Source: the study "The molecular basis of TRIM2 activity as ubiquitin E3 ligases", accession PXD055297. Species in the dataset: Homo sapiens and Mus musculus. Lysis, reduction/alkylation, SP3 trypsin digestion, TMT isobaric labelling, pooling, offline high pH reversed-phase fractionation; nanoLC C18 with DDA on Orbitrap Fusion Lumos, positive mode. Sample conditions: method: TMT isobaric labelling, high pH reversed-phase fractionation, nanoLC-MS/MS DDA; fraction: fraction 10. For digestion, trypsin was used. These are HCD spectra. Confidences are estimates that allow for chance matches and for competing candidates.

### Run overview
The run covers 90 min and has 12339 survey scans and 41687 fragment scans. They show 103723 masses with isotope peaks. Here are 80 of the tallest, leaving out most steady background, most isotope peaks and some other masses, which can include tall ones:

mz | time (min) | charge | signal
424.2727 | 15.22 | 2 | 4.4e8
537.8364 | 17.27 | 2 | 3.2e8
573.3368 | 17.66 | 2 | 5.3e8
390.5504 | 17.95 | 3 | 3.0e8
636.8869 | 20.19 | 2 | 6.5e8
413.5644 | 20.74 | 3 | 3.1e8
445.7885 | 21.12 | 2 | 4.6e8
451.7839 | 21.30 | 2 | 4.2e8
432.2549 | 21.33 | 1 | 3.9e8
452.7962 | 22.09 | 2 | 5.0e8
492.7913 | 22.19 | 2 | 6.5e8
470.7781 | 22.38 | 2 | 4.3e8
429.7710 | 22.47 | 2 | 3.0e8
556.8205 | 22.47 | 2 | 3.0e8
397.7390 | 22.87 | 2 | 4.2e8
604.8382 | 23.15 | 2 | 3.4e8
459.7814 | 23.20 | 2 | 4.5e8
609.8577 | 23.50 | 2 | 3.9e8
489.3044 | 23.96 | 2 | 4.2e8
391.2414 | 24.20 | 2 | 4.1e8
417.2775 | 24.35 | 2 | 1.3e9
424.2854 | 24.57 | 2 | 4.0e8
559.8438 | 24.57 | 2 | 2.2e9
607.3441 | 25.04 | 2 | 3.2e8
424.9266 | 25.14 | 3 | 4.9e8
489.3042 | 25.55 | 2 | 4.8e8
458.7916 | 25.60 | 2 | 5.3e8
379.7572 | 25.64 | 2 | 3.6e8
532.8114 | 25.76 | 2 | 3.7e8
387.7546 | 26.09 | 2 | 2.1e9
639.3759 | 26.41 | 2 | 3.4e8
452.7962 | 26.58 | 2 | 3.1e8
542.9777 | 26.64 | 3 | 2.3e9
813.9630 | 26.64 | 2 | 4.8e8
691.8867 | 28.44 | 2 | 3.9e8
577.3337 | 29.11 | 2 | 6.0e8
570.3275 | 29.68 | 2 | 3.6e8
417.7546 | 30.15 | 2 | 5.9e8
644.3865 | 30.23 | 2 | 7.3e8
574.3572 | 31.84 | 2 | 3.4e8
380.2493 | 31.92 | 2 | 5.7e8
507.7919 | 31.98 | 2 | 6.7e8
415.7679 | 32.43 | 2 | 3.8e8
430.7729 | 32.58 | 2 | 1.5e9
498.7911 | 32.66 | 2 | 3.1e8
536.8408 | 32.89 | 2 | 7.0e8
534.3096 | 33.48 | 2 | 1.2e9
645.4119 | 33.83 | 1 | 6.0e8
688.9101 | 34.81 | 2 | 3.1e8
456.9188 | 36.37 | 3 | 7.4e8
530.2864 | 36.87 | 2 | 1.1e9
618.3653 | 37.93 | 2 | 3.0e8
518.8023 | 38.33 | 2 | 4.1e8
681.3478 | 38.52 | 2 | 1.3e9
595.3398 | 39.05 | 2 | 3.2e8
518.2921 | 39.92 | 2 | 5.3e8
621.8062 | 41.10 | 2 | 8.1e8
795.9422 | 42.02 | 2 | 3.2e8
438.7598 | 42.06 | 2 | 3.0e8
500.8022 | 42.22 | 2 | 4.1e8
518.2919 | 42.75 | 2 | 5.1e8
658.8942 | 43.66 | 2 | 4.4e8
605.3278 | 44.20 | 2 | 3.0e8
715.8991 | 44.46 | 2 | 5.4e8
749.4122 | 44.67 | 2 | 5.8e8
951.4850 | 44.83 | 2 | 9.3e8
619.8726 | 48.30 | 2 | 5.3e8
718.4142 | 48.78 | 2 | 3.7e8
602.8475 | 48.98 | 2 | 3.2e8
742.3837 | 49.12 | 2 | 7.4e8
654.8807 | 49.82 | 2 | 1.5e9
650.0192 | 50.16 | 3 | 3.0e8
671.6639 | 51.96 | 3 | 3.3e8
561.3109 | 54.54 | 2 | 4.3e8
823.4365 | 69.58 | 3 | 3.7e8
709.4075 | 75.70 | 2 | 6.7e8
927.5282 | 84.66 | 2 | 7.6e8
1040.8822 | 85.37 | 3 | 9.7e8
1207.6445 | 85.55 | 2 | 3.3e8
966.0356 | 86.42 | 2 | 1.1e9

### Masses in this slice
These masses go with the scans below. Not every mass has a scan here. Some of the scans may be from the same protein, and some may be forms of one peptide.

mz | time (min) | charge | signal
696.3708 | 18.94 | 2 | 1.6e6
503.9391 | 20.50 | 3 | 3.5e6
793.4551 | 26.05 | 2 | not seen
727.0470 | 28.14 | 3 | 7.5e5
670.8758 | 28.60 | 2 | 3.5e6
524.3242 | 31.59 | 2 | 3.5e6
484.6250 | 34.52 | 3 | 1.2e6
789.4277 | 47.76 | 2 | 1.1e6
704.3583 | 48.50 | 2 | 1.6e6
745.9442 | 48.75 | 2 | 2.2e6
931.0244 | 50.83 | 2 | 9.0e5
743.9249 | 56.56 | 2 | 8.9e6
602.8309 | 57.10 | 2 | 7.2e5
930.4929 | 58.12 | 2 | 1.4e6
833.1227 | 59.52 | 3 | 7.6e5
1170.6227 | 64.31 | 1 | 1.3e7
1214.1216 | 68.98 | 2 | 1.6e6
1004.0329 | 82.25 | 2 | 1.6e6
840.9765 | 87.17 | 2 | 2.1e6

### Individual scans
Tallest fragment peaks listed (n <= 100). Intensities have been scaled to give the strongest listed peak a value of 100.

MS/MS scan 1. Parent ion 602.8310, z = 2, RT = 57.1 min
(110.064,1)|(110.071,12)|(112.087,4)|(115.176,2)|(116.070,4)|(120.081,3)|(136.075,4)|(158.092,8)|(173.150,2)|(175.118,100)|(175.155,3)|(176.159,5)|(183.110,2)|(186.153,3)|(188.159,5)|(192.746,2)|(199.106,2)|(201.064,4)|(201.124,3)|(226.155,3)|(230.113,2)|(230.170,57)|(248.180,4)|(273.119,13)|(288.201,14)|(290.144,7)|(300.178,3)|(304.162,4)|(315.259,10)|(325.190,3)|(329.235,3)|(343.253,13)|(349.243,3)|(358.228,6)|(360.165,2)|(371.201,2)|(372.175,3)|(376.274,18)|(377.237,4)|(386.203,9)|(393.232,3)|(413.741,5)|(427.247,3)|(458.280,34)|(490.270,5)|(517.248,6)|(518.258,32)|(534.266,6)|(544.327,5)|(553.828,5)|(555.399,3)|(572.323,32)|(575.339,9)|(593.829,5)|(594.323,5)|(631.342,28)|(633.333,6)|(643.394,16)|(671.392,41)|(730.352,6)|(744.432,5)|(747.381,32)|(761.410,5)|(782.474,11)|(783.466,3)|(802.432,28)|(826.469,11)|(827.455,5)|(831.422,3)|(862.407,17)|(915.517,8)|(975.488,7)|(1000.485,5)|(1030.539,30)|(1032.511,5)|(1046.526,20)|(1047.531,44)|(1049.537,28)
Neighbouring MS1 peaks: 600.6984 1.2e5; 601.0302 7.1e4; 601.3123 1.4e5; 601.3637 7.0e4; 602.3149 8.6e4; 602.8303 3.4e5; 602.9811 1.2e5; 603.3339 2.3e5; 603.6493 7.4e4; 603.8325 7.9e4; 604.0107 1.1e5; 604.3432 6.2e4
Peak identities: 175.12 -> y1 +R, 290.14 -> y2 +D, 534.27 -> y4 +ML, 633.33 -> y5 +V, 747.38 -> y6 +N, 862.41 -> y7 +D, 343.25 -> b1 +(tmt)-L, 458.28 -> b2 +D, 572.32 -> b3 +N, 671.39 -> b4 +V, 802.43 -> b5 +M, 915.52 -> b6 +L, 1030.54 -> b7 +D, 158.09 -> y1-NH3, 273.12 -> y2-NH3, 386.20 -> y3-NH3, 517.25 -> y4-NH3, 730.35 -> y6-NH3, 315.26 -> a1, 544.33 -> a3, 643.39 -> a4, 593.83 -> precursor-H2O++, 594.32 -> precursor-NH3++, 112.09 -> immonium R-NH3, 230.17 -> whole tag
Peptide matches:
#1 (tmt)-LDNVMLDR: secure
Protein: Protein kinase C delta type (Prkcd, P28867)

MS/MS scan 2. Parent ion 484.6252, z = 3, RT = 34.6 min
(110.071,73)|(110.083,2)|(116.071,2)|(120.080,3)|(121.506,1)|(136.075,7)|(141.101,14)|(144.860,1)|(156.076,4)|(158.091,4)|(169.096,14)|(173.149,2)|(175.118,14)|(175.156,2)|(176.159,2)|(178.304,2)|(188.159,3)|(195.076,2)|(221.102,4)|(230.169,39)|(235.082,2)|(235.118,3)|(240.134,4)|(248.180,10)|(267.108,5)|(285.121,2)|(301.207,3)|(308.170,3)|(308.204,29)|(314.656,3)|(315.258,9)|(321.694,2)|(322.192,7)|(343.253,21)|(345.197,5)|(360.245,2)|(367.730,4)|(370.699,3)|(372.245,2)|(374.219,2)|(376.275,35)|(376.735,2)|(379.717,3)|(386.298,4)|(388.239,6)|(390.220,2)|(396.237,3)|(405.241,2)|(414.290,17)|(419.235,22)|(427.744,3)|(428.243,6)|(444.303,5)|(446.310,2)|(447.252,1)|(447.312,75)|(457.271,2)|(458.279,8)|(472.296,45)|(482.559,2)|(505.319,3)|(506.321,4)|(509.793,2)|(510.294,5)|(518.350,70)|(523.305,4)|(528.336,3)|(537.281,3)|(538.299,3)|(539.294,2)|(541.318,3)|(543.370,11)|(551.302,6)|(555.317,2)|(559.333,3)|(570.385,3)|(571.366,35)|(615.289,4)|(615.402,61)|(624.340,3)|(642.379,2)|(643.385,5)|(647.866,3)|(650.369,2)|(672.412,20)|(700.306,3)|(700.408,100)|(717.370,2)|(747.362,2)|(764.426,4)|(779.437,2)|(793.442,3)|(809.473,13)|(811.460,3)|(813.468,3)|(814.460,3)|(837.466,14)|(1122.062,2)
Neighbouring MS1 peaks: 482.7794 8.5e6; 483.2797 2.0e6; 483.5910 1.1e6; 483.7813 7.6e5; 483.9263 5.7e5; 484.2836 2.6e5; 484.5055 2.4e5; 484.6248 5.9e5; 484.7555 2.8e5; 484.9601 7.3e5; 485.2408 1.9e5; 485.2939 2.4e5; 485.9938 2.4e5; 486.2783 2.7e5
Peak identities: 376.28 -> y1 +K(tmt), 447.31 -> y2 +A, 518.35 -> y3 +A, 615.40 -> y4 +P, 308.20 -> y4++, 376.74 -> y5++ +H, 343.25 -> b1 +(tmt)-L, 472.30 -> b2 +E, 571.37 -> b3 +V, 700.41 -> b4 +E, 837.47 -> b5 +H, 419.24 -> b5++, 315.26 -> a1, 444.30 -> a2, 543.37 -> a3, 672.41 -> a4, 809.47 -> a5, 141.10 -> int(PA-CO), 169.10 -> int(PA), 235.12 -> int(HP), 240.13 -> int(PAA), 267.11 -> int(EH), 110.07 -> immonium H, 230.17 -> whole tag
Peptide matches:
#1 (tmt)-LEVEHPAAK(tmt): secure
Protein: T-complex protein 1 subunit alpha (Tcp1, P11983)

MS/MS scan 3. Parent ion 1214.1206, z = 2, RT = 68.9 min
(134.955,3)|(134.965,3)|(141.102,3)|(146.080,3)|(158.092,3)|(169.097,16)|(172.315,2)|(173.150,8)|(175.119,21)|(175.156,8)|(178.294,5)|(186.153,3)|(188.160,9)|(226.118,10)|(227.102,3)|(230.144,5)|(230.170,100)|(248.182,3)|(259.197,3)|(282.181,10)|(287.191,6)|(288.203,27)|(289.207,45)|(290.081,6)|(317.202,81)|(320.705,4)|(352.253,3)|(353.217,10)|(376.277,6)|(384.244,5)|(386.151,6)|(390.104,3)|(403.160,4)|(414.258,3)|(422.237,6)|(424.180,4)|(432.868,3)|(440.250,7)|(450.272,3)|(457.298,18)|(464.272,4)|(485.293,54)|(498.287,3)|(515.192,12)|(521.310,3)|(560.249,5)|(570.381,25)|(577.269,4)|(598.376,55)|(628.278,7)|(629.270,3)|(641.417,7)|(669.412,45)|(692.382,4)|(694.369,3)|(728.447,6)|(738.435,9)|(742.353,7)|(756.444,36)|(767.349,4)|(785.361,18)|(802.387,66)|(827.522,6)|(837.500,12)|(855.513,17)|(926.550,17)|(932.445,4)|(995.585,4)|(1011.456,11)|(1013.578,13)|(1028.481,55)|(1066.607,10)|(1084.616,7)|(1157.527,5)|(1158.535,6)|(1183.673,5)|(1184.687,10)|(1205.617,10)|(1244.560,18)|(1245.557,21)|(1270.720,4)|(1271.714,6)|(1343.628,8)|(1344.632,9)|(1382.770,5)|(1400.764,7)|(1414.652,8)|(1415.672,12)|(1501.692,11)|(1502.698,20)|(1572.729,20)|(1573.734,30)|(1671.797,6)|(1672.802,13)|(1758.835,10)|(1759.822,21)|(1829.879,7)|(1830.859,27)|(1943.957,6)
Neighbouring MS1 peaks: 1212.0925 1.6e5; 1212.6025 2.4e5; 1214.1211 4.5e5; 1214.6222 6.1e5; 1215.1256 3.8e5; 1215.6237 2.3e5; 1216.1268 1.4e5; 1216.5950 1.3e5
Peak identities: 175.12 -> y1 +R, 288.20 -> y2 +L, 802.39 -> y6, 1028.48 -> y8 +PE, 1157.53 -> y9 +E, 1244.56 -> y10 +S, 1343.63 -> y11 +V, 1414.65 -> y12 +A, 1501.69 -> y13 +S, 1572.73 -> y14 +A, 1671.80 -> y15 +V, 1758.84 -> y16 +S, 1829.88 -> y17 +A, 317.20 -> b1 +(tmt)-S, 414.26 -> b2 +P, 485.29 -> b3 +A, 598.38 -> b4 +L, 669.41 -> b5 +A, 756.44 -> b6 +S, 855.51 -> b7 +V, 926.55 -> b8 +A, 1013.58 -> b9 +S, 1084.62 -> b10 +A, 1270.72 -> b12 +VS, 158.09 -> y1-NH3, 560.25 -> y4-NH3, 785.36 -> y6-NH3, 1011.46 -> y8-NH3, 742.35 -> y13-H2O++, 738.44 -> b6-H2O, 837.50 -> b7-H2O, 1066.61 -> b10-H2O, 289.21 -> a1, 457.30 -> a3, 570.38 -> a4, 641.42 -> a5, 728.45 -> a6, 827.52 -> a7, 1205.62 -> precursor-NH3++, 141.10 -> int(PA-CO), 169.10 -> int(PA), 226.12 -> int(PQ), 227.10 -> int(EP), 282.18 -> int(PAL), 290.08 -> int(C(cam)E), 353.22 -> int(PALA), 386.15 -> int(PQC(cam)), 440.25 -> int(PALAS), 515.19 -> int(EPQC(cam)), 628.28 -> int(PQC(cam)EL), 230.17 -> whole tag, 1158.54 -> y9 isotope, 1245.56 -> y10 isotope, 1271.71 -> b12 isotope, 1344.63 -> y11 isotope, 1502.70 -> y13 isotope, 1573.73 -> y14 isotope
Peptide matches:
#1 (tmt)-SPALASVASAVSEPEPQC(cam)ELR: secure
Protein: Family with sequence similarity 8, member A1 (Fam8a1, Q3URQ4)

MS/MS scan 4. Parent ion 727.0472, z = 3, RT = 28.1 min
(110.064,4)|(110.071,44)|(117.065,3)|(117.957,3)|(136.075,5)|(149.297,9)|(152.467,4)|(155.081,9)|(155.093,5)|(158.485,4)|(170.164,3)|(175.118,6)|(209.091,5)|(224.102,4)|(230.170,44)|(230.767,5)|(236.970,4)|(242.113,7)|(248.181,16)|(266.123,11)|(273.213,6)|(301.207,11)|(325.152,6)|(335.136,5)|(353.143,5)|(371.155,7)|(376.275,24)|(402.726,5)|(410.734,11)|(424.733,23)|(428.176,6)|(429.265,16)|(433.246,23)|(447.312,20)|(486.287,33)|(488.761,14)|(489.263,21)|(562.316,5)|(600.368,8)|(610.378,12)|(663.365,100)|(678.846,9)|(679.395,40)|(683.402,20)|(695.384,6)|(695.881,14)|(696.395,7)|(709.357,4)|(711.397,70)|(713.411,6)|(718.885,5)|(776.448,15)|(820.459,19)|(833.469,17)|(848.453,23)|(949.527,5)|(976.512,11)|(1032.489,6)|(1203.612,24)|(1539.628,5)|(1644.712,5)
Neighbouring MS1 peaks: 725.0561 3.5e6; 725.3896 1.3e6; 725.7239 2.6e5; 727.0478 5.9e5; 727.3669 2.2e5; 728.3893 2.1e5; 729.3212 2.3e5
Peak identities: 376.28 -> y1 +K(tmt), 447.31 -> y2 +A, 610.38 -> y3 +Y, 679.40 -> y4 +S(-h2o), 776.45 -> y5 +P, 833.47 -> y6 +G, 1203.61 -> y10, 301.21 -> b1 +(tmt)-A, 429.27 -> b2 +Q, 486.29 -> b3 +G, 711.40 -> b5 +PQ, 848.45 -> b6 +H, 424.73 -> b6++, 976.51 -> b7 +Q, 488.76 -> b7++, 273.21 -> a1, 683.40 -> a5, 820.46 -> a6, 155.08 -> int(GP), 224.10 -> int(GPS(-h2o)), 242.11 -> int(PGS), 266.12 -> int(QH), 353.14 -> int(EGPS(-h2o)), 371.16 -> int(PGSE), 428.18 -> int(PGSEG), 110.07 -> immonium H, 136.08 -> immonium Y, 230.17 -> whole tag
Peptide matches:
#1 (tmt)-AQGPQHQPGSEGPS(-h2o)YAK(tmt): probable
Protein: Mitochondrial import inner membrane translocase subunit TIM50 (Timm50, Q9D880)

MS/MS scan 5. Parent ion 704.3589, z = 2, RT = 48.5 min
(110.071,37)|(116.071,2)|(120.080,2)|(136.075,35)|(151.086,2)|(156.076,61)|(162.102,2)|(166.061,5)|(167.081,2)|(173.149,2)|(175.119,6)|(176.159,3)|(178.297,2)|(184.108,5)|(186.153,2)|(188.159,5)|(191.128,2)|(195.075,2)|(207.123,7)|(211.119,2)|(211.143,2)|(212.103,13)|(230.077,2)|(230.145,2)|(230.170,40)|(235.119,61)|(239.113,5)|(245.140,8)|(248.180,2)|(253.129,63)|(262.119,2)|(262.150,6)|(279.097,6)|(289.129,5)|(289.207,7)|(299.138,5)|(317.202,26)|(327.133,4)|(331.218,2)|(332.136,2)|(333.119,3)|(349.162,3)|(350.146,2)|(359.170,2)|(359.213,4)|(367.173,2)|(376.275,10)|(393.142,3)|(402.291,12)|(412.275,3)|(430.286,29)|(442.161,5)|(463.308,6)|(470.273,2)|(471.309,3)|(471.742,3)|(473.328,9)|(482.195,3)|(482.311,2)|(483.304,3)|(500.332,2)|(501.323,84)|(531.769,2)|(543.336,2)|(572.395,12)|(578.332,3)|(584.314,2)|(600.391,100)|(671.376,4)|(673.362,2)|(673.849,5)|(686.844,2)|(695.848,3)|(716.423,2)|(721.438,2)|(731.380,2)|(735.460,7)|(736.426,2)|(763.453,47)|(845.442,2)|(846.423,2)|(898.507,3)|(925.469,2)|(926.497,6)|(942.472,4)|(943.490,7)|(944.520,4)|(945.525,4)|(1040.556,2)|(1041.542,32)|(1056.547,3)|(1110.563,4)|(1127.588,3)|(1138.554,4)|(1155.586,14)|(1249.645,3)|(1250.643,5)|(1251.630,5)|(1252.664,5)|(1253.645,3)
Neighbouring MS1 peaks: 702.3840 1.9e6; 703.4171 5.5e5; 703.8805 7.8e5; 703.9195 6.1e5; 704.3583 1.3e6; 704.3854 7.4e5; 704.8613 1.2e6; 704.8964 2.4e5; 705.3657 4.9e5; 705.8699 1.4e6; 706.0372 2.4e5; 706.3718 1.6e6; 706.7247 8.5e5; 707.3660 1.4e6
Peak identities: 156.08 -> y1 +H, 253.13 -> y2 +P, 367.17 -> y3 +N, 482.20 -> y4 +D, 317.20 -> b1 +(tmt)-S, 430.29 -> b2 +I, 501.32 -> b3 +A, 600.39 -> b4 +V, 763.45 -> b5 +Y, 1041.54 -> b7 +YD, 1155.59 -> b8 +N, 235.12 -> y2-H2O, 349.16 -> y3-H2O, 350.15 -> y3-NH3, 412.28 -> b2-H2O, 1138.55 -> b8-NH3, 289.21 -> a1, 402.29 -> a2, 473.33 -> a3, 572.40 -> a4, 735.46 -> a5, 1127.59 -> a8, 695.85 -> precursor-NH3++, 184.11 -> int(NP-CO), 212.10 -> int(NP), 230.08 -> int(DN), 279.10 -> int(YD), 299.14 -> int(YY-CO), 327.13 -> int(YY), 393.14 -> int(YDN), 442.16 -> int(YYD), 110.07 -> immonium H, 136.08 -> immonium Y, 230.17 -> whole tag
Peptide matches:
#1 (tmt)-SIAVYYDNPH: secure
Protein: Testis-expressed protein 264 homolog (Tex264, E9Q137)

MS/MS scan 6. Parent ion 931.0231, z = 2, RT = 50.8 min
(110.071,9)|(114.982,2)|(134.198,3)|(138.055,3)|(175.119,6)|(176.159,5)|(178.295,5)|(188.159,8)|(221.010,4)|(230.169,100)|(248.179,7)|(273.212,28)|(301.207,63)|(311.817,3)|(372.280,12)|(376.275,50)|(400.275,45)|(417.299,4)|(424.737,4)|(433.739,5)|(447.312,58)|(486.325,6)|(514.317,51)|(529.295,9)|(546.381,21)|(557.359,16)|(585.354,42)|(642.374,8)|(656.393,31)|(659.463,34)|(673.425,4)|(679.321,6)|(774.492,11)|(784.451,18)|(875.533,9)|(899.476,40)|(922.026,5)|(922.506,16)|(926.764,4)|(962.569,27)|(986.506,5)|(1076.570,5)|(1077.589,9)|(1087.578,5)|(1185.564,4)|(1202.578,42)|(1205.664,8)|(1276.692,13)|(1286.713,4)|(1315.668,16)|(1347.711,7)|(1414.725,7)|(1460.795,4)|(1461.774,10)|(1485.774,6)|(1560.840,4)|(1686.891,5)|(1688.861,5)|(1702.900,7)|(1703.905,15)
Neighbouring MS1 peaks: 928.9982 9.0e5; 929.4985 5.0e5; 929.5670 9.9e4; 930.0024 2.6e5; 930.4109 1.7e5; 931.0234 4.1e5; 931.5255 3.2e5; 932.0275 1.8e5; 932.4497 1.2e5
Peak identities: 376.28 -> y1 +K(tmt), 447.31 -> y2 +A, 546.38 -> y3 +V, 659.46 -> y4 +L, 774.49 -> y5 +D, 875.53 -> y6 +T, 962.57 -> y7 +S, 1077.59 -> y8 +D, 1205.66 -> y9 +Q, 1276.69 -> y10 +A, 1461.77 -> y12 +NA, 1560.84 -> y13 +V, 301.21 -> b1 +(tmt)-A, 400.28 -> b2 +V, 514.32 -> b3 +N, 585.35 -> b4 +A, 656.39 -> b5 +A, 784.45 -> b6 +Q, 899.48 -> b7 +D, 986.51 -> b8 +S, 1202.58 -> b10 +TD, 1315.67 -> b11 +L, 1414.73 -> b12 +V, 1485.77 -> b13 +A, 1185.56 -> b10-NH3, 273.21 -> a1, 372.28 -> a2, 486.33 -> a3, 557.36 -> a4, 922.03 -> precursor-H2O++, 922.51 -> precursor-NH3++, 230.17 -> whole tag
Peptide matches:
#1 (tmt)-AVNAAQDSTDLVAK(tmt): secure
Protein: T-complex protein 1 subunit alpha (Tcp1, P11983)

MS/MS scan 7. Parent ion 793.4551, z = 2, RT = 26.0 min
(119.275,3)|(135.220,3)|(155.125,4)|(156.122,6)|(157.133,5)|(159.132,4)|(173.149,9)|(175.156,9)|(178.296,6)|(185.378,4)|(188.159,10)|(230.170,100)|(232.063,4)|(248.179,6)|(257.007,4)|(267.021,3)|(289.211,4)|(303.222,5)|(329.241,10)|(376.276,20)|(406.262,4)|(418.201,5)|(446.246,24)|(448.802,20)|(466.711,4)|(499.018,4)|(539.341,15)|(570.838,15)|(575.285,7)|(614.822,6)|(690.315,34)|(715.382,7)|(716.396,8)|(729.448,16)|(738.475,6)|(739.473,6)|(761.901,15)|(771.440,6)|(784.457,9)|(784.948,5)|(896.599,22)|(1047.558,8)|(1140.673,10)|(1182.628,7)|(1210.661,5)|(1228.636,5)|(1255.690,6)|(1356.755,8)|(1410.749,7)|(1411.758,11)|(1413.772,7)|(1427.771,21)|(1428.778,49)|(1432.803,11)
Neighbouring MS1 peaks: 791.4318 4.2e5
Peak identities: 376.28 -> y1 +K(tmt), 539.34 -> y2 +Y, 896.60 -> y3 +K(tmt), 1140.67 -> y5 +ED, 570.84 -> y5++, 1255.69 -> y6 +D, 446.25 -> b2 +(tmt)-TD, 575.29 -> b3 +E, 690.32 -> b4 +D, 303.22 -> a1, 784.46 -> precursor-H2O++, 784.95 -> precursor-NH3++, 230.17 -> whole tag
Peptide matches:
#1 (tmt)-TDEDK(tmt)YK(tmt): secure
Protein: Neurolysin, mitochondrial (Nln, Q91YP2)

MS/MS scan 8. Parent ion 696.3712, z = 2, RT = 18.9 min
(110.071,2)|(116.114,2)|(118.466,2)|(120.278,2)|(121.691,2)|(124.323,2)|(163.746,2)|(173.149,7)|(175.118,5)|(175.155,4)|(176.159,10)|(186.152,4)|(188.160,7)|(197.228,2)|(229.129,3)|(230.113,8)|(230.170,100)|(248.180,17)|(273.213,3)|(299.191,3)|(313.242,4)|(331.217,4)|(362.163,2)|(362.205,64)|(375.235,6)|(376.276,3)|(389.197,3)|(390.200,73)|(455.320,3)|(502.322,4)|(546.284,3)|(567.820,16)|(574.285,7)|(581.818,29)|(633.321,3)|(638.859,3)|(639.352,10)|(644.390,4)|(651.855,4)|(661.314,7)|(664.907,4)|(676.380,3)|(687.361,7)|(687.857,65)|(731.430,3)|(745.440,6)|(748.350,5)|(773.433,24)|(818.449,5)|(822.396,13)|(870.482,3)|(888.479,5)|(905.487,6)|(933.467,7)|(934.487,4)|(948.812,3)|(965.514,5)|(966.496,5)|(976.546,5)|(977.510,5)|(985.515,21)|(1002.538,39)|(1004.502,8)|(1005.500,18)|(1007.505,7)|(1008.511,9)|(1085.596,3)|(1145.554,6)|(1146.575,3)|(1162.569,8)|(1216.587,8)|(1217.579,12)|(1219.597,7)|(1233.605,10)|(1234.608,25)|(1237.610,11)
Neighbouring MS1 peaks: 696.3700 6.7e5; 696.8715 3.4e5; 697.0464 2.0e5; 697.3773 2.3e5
Peak identities: 230.11 -> y2 +PN, 644.39 -> y4 +GK(tmt), 731.43 -> y5 +S, 818.45 -> y6 +S, 905.49 -> y7 +S, 1002.54 -> y8 +P, 390.20 -> b1 +(tmt)-C(cam), 574.29 -> b3 +PS, 661.31 -> b4 +S, 748.35 -> b5 +S, 581.82 -> b7++ +GK(tmt), 985.52 -> y8-NH3, 362.21 -> a1, 546.28 -> a3, 633.32 -> a4, 687.36 -> precursor-H2O++, 687.86 -> precursor-NH3++, 455.32 -> int(K(tmt)P), 773.43 -> int(PSSSGK(tmt)), 230.17 -> whole tag
Peptide matches:
#1 (tmt)-C(cam)PSSSGK(tmt)PN: secure
Protein: Protein LSM12 (Lsm12, Q9D0R8)

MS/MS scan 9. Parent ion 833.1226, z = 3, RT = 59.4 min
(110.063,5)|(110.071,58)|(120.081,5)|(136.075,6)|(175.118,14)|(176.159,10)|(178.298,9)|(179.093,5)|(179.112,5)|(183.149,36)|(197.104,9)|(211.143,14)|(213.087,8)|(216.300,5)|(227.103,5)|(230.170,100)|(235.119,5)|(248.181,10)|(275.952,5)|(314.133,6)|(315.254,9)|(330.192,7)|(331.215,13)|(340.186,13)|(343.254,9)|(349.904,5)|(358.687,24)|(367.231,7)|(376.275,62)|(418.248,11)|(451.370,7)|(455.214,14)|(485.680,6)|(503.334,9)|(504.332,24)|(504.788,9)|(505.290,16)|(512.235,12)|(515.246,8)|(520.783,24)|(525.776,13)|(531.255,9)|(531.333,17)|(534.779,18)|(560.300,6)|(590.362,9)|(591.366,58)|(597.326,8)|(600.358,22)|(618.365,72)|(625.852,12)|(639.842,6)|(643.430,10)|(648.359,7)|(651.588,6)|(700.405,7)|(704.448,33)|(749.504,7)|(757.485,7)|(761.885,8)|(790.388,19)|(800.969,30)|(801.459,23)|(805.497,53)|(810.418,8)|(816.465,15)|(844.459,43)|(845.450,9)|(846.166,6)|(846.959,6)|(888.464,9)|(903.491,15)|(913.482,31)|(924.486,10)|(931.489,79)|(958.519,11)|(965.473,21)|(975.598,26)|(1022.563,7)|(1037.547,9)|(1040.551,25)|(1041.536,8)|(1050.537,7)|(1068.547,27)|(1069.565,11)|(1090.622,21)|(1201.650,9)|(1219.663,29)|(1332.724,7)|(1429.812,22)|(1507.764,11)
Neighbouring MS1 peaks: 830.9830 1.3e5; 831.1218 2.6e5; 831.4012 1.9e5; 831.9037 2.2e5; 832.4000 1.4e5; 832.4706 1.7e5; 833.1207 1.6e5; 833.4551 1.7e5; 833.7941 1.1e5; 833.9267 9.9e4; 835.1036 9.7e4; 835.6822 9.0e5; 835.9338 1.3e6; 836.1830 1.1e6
Peak identities: 376.28 -> y1 +K(tmt), 504.33 -> y2 +Q, 591.37 -> y3 +S, 704.45 -> y4 +L, 805.50 -> y5 +T, 975.60 -> y7 +GI, 1090.62 -> y8 +D, 1219.66 -> y9 +E, 1429.81 -> y11 +PI, 1040.55 -> y17++, 331.22 -> b1 +(tmt)-T, 418.25 -> b2 +S, 531.33 -> b3 +L, 618.37 -> b4 +S, 844.46 -> b6 +PE, 931.49 -> b7 +S, 1068.55 -> b8 +H, 534.78 -> b8++, 639.84 -> b10++ +PI, 761.89 -> b12++ +ED, 790.39 -> b13++ +G, 1201.65 -> y9-H2O, 600.36 -> b4-H2O, 913.48 -> b7-H2O, 1050.54 -> b8-H2O, 525.78 -> b8-H2O++, 503.33 -> a3, 816.47 -> a6, 903.49 -> a7, 183.15 -> int(PI-CO), 211.14 -> int(PI), 227.10 -> int(PE), 235.12 -> int(HP), 314.13 -> int(SPE), 340.19 -> int(PIE), 455.21 -> int(PIED), 512.24 -> int(PIEDG), 110.07 -> immonium H, 230.17 -> whole tag
Peptide matches:
#1 (tmt)-TSLSPESHPIEDGITLSQK(tmt): secure
Protein: PWWP domain-containing DNA repair factor 3A (Pwwp3a, Q6DID5)

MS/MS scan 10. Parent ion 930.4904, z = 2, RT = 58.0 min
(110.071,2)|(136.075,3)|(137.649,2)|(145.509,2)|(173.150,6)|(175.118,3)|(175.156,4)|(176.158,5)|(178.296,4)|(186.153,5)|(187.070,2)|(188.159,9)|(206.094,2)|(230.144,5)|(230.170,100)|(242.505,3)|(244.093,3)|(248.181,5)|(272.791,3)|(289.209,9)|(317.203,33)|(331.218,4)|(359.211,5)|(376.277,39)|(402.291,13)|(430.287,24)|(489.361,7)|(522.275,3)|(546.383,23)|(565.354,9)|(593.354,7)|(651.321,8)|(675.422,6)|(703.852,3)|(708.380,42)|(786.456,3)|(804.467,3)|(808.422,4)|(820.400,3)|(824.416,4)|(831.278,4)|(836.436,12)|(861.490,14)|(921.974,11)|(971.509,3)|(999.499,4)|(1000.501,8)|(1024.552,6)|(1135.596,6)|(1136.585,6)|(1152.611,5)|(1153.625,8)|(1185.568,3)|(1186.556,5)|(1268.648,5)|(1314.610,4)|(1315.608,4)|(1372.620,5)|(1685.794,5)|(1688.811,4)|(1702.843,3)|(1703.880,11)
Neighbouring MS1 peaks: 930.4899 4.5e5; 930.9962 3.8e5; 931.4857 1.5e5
Peak identities: 376.28 -> y1 +K(tmt), 489.36 -> y2 +L, 546.38 -> y3 +G, 675.42 -> y4 +E, 804.47 -> y5 +E, 861.49 -> y6 +G, 1024.55 -> y7 +Y, 1152.61 -> y8 +Q, 317.20 -> b1 +(tmt)-S, 430.29 -> b2 +L, 593.35 -> b3 +Y, 708.38 -> b4 +D, 836.44 -> b5 +Q, 999.50 -> b6 +Y, 1185.57 -> b8 +GE, 1314.61 -> b9 +E, 786.46 -> y5-H2O, 1135.60 -> y8-NH3, 289.21 -> a1, 402.29 -> a2, 565.35 -> a3, 971.51 -> a6, 921.97 -> precursor-NH3++, 244.09 -> int(DQ), 136.08 -> immonium Y, 230.17 -> whole tag, 1315.61 -> b9 isotope
Peptide matches:
#1 (tmt)-SLYDQYGEEGLK(tmt): secure
Protein: DnaJ homolog subfamily B member 5 (Dnajb5, O89114)

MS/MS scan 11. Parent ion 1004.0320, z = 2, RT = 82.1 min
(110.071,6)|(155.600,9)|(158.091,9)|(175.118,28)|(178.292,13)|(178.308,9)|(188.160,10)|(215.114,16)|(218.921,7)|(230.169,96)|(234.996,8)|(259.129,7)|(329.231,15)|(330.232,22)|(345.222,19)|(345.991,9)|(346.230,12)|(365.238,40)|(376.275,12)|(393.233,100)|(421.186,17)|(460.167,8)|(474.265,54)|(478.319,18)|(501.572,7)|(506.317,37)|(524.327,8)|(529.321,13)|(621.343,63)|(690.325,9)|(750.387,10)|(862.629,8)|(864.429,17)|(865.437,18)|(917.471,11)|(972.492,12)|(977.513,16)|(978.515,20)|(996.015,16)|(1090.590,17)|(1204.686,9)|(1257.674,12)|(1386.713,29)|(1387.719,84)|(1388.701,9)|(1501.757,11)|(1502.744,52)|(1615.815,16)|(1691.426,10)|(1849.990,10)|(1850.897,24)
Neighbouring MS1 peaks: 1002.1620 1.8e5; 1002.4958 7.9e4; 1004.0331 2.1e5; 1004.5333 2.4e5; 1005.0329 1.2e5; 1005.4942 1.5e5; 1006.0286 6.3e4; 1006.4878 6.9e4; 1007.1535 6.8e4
Peak identities: 175.12 -> y1 +R, 345.22 -> y3 +LG, 474.27 -> y4 +E, 917.47 -> y8, 1257.67 -> y11 +NLI, 1386.71 -> y12 +E, 1501.76 -> y13 +N(deam), 393.23 -> b1 +(tmt)-Y, 506.32 -> b2 +I, 621.34 -> b3 +N(deam), 750.39 -> b4 +E, 864.43 -> b5 +N, 977.51 -> b6 +L, 1090.59 -> b7 +I, 158.09 -> y1-NH3, 215.11 -> y2-NH3, 365.24 -> a1, 478.32 -> a2, 460.17 -> int(NTDE), 230.17 -> whole tag, 865.44 -> b5 isotope, 978.52 -> b6 isotope
Peptide matches:
#1 (tmt)-YIN(deam)ENLIINTDELGR: secure
Protein: T-complex protein 1 subunit alpha (Tcp1, P11983)

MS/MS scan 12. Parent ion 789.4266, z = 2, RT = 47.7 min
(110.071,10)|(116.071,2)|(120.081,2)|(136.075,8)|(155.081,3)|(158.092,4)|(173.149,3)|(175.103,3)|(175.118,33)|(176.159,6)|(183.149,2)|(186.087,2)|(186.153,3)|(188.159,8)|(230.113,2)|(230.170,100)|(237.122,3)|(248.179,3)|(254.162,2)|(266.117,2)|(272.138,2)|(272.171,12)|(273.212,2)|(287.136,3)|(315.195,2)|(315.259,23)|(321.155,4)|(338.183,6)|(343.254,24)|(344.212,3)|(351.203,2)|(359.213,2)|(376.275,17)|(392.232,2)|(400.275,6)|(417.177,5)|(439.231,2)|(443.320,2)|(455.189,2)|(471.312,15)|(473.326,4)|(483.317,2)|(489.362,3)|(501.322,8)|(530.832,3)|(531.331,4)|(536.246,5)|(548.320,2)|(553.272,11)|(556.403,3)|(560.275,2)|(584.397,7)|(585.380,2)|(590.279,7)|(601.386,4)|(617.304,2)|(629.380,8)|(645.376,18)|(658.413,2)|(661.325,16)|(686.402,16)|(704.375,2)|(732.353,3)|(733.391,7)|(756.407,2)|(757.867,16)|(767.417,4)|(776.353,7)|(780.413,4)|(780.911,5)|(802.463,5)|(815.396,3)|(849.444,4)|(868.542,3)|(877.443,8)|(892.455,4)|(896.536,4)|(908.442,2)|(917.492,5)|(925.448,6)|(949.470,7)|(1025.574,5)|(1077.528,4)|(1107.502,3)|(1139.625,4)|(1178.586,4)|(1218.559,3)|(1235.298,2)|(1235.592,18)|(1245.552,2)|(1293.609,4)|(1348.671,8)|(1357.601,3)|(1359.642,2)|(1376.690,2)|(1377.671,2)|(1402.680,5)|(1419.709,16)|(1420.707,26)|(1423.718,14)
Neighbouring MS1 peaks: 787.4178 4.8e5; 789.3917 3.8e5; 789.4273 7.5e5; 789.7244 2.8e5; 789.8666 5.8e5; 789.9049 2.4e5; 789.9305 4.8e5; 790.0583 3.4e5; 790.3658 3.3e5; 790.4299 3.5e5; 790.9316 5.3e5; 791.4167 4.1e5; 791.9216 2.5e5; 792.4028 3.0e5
Peak identities: 175.12 -> y1 +R, 338.18 -> y2 +Y, 439.23 -> y3 +T, 553.27 -> y4 +N, 892.46 -> y7 +PLE, 949.47 -> y8 +G, 1077.53 -> y9 +Q, 1178.59 -> y10 +T, 1235.59 -> y11 +G, 343.25 -> b1 +(tmt)-I, 400.28 -> b2 +G, 501.32 -> b3 +T, 629.38 -> b4 +Q, 686.40 -> b5 +G, 896.54 -> b7 +PL, 1025.57 -> b8 +E, 1139.63 -> b9 +N, 158.09 -> y1-NH3, 321.16 -> y2-NH3, 536.25 -> y4-NH3, 483.32 -> b3-H2O, 315.26 -> a1, 473.33 -> a3, 601.39 -> a4, 868.54 -> a7, 780.41 -> precursor-H2O++, 780.91 -> precursor-NH3++, 287.14 -> int(GTQ), 136.08 -> immonium Y, 230.17 -> whole tag
Peptide matches:
#1 (tmt)-IGTQGPLENTYR: secure
Protein: Tyrosine-protein phosphatase non-receptor type 9 (Ptpn9, O35239)

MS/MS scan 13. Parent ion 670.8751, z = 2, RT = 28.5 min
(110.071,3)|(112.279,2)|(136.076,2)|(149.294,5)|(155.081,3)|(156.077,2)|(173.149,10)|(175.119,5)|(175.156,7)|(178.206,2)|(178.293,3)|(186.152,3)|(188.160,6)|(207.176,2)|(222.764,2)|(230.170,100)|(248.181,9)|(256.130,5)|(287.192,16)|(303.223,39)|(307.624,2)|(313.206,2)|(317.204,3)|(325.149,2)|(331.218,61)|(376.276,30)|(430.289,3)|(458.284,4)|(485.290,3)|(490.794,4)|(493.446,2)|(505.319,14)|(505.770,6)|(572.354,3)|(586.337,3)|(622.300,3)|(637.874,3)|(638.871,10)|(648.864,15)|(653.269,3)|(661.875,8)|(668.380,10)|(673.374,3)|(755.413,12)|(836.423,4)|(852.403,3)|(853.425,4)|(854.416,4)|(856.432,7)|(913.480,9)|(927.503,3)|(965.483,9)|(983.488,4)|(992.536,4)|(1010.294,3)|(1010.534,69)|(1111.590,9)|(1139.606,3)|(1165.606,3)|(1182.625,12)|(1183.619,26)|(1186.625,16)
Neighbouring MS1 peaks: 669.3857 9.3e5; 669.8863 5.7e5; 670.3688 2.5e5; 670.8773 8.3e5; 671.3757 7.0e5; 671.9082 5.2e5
Peak identities: 376.28 -> y1 +K(tmt), 505.32 -> y2 +E, 668.38 -> y3 +Y, 755.41 -> y4 +S, 913.48 -> y6 +GT, 1010.53 -> y7 +P, 505.77 -> y7++, 331.22 -> b1 +(tmt)-T, 485.29 -> b3 +PG, 586.34 -> b4 +T, 673.37 -> b5 +S, 836.42 -> b6 +Y, 965.48 -> b7 +E, 992.54 -> y7-H2O, 303.22 -> a1, 661.88 -> precursor-H2O++, 155.08 -> int(PG), 256.13 -> int(PGT), 136.08 -> immonium Y, 230.17 -> whole tag
Peptide matches:
#1 (tmt)-TPGTSYEK(tmt): secure
Protein: WD repeat-containing protein 76 (Wdr76, A6PWY4)

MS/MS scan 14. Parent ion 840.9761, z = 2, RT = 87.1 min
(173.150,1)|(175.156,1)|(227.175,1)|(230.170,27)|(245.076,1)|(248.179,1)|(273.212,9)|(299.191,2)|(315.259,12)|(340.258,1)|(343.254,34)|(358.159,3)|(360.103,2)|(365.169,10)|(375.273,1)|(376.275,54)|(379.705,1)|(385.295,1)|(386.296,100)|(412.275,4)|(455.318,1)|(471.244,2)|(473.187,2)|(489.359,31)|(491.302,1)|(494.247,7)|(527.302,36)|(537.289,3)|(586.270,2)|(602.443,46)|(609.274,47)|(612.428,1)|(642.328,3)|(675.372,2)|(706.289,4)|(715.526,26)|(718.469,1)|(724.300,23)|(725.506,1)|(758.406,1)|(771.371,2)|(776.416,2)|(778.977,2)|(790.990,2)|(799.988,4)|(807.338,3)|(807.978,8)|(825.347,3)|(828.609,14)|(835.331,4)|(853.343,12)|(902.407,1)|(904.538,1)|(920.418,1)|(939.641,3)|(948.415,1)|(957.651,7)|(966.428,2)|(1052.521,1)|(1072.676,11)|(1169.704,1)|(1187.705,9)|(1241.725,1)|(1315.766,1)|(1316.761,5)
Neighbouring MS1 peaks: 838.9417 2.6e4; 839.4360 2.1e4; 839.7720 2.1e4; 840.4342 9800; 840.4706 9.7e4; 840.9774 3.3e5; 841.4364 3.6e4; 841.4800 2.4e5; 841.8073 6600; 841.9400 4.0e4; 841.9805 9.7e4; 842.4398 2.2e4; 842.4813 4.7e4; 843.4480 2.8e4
Peak identities: 376.28 -> y1 +K(tmt), 489.36 -> y2 +I, 602.44 -> y3 +L, 715.53 -> y4 +I, 828.61 -> y5 +L, 957.65 -> y6 +E, 1072.68 -> y7 +D, 1187.71 -> y8 +D, 343.25 -> b1 +(tmt)-I, 494.25 -> b2 +C(triox), 609.27 -> b3 +D, 724.30 -> b4 +D, 853.34 -> b5 +E, 966.43 -> b6 +L, 939.64 -> y6-H2O, 1169.70 -> y8-H2O, 706.29 -> b4-H2O, 835.33 -> b5-H2O, 948.42 -> b6-H2O, 315.26 -> a1, 825.35 -> a5, 227.18 -> int(LI), 245.08 -> int(DE), 340.26 -> int(LIL), 358.16 -> int(DEL), 360.10 -> int(DDE), 471.24 -> int(DELI), 473.19 -> int(DDEL), 230.17 -> whole tag
Peptide matches:
#1 (tmt)-IC(triox)DDELILIK(tmt): probable
Protein: T-complex protein 1 subunit alpha (Tcp1, P11983)

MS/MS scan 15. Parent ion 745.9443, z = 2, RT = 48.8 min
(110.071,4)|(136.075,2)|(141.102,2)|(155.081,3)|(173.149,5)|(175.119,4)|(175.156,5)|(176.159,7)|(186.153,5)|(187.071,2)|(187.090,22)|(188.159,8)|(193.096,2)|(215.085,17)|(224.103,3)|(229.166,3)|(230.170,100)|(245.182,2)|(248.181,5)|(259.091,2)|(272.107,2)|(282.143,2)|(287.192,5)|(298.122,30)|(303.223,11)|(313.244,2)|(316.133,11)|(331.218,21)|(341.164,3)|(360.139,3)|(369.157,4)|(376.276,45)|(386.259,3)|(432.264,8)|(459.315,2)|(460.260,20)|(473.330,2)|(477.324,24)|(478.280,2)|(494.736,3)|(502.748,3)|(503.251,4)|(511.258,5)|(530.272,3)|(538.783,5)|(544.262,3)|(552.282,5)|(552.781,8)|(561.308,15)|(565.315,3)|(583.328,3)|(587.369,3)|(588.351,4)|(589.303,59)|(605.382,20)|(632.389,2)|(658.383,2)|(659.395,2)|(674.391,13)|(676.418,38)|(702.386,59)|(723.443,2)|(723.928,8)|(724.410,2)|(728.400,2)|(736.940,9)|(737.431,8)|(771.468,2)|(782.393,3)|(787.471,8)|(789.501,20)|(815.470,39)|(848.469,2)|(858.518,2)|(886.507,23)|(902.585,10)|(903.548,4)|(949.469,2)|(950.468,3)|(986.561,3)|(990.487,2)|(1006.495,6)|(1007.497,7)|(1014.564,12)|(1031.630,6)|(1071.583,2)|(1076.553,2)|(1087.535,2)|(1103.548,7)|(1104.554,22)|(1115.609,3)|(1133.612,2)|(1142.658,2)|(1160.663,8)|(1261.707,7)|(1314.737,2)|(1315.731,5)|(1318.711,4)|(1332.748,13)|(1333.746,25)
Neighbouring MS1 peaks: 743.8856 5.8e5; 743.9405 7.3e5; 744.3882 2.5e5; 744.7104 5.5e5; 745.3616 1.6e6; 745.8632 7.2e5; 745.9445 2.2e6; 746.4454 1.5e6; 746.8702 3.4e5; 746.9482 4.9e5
Peak identities: 376.28 -> y1 +K(tmt), 477.32 -> y2 +T, 605.38 -> y3 +Q, 676.42 -> y4 +A, 789.50 -> y5 +I, 902.59 -> y6 +L, 1031.63 -> y7 +E, 1160.66 -> y8 +E, 331.22 -> b1 +(tmt)-T, 460.26 -> b2 +E, 589.30 -> b3 +E, 702.39 -> b4 +L, 815.47 -> b5 +I, 886.51 -> b6 +A, 1014.56 -> b7 +Q, 1115.61 -> b8 +T, 459.32 -> y2-H2O, 587.37 -> y3-H2O, 588.35 -> y3-NH3, 659.40 -> y4-NH3, 1142.66 -> y8-H2O, 303.22 -> a1, 432.26 -> a2, 561.31 -> a3, 674.39 -> a4, 787.47 -> a5, 858.52 -> a6, 736.94 -> precursor-H2O++, 737.43 -> precursor-NH3++, 259.09 -> int(EE), 230.17 -> whole tag
Peptide matches:
#1 (tmt)-TEELIAQTK(tmt): secure
Protein: Neurolysin, mitochondrial (Nln, Q91YP2)

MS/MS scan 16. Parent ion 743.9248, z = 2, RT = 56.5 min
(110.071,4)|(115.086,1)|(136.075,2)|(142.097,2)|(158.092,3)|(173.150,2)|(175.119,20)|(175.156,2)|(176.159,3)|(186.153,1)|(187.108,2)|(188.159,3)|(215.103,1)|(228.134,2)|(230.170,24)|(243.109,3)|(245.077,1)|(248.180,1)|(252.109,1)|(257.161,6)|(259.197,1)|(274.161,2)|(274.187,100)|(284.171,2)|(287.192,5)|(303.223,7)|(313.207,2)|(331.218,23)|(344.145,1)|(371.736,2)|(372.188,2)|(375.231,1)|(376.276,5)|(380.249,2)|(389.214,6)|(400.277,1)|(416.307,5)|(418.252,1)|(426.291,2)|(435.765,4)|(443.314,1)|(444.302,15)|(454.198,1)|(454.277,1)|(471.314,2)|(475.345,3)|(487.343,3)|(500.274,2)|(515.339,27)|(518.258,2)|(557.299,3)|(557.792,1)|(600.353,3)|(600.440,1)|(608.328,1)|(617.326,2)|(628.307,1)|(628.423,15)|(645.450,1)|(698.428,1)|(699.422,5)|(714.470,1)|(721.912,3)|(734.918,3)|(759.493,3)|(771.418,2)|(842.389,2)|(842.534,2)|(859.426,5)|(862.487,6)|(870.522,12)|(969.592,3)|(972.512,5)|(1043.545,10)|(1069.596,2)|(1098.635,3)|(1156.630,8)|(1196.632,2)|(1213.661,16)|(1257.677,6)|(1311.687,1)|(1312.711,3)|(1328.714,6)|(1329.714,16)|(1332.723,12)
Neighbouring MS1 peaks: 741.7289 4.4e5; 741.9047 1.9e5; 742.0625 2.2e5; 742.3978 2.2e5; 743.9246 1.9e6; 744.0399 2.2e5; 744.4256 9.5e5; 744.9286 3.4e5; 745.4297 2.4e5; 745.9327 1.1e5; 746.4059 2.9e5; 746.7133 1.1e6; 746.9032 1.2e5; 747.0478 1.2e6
Peak identities: 175.12 -> y1 +R, 274.19 -> y2 +V, 389.21 -> y3 +D, 518.26 -> y4 +E, 617.33 -> y5 +V, 859.43 -> y7 +NQ, 972.51 -> y8 +L, 1043.55 -> y9 +A, 1156.63 -> y10 +I, 331.22 -> b1 +(tmt)-T, 444.30 -> b2 +I, 515.34 -> b3 +A, 628.42 -> b4 +L, 870.52 -> b6 +NQ, 969.59 -> b7 +V, 1098.64 -> b8 +E, 1213.66 -> b9 +D, 158.09 -> y1-NH3, 257.16 -> y2-NH3, 372.19 -> y3-NH3, 426.29 -> b2-H2O, 1196.63 -> b9-NH3, 303.22 -> a1, 416.31 -> a2, 487.34 -> a3, 842.53 -> a6, 734.92 -> precursor-H2O++, 187.11 -> int(DV-CO), 215.10 -> int(DV), 228.13 -> int(LN), 243.11 -> int(NQ), 245.08 -> int(ED), 344.15 -> int(VED), 230.17 -> whole tag
Peptide matches:
#1 (tmt)-TIALNQVEDVR: secure
Protein: Mitochondrial import inner membrane translocase subunit TIM50 (Timm50, Q9D880)

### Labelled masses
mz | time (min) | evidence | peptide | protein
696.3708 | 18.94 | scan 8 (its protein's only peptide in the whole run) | (tmt)-C(cam)PSSSGK(tmt)PN | Lsm12 (rests on one peptide)
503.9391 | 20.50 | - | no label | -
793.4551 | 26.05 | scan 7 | (tmt)-TDEDK(tmt)YK(tmt) | Nln
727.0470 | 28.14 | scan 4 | (tmt)-AQGPQHQPGSEGPS(-h2o)YAK(tmt) | Timm50
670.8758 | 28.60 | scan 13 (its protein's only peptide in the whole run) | (tmt)-TPGTSYEK(tmt) | Wdr76 (rests on one peptide)
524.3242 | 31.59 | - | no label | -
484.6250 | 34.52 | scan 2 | (tmt)-LEVEHPAAK(tmt) | Tcp1
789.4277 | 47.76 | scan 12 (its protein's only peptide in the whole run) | (tmt)-IGTQGPLENTYR | Ptpn9 (rests on one peptide)
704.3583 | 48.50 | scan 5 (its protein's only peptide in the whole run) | (tmt)-SIAVYYDNPH | Tex264 (rests on one peptide)
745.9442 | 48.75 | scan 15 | (tmt)-TEELIAQTK(tmt) | Nln
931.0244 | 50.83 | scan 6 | (tmt)-AVNAAQDSTDLVAK(tmt) | Tcp1
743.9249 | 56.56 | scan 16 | (tmt)-TIALNQVEDVR | Timm50
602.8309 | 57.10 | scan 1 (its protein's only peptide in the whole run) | (tmt)-LDNVMLDR | Prkcd (rests on one peptide)
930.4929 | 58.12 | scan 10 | (tmt)-SLYDQYGEEGLK(tmt) | Dnajb5
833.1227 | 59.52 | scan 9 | (tmt)-TSLSPESHPIEDGITLSQK(tmt) | Pwwp3a
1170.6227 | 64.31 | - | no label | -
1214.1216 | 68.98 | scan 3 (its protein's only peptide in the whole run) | (tmt)-SPALASVASAVSEPEPQC(cam)ELR | Fam8a1 (rests on one peptide)
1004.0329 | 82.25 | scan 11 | (tmt)-YIN(deam)ENLIINTDELGR | Tcp1
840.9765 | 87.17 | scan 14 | (tmt)-IC(triox)DDELILIK(tmt) | Tcp1

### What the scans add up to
- Scans 2, 6, 11 and 14: 4 peptides of T-complex protein 1 subunit alpha (Tcp1, P11983). These scans cover residues 65-73, 131-145, 356-365 and 453-466 of its 556 residues.
- Scans 4 and 16: 2 peptides of Mitochondrial import inner membrane translocase subunit TIM50 (Timm50, Q9D880). These scans cover residues 48-64 and 285-295 of its 353 residues.
- Scans 7 and 15: 2 peptides of Neurolysin, mitochondrial (Nln, Q91YP2). These scans cover residues 61-69 and 234-240 of its 704 residues.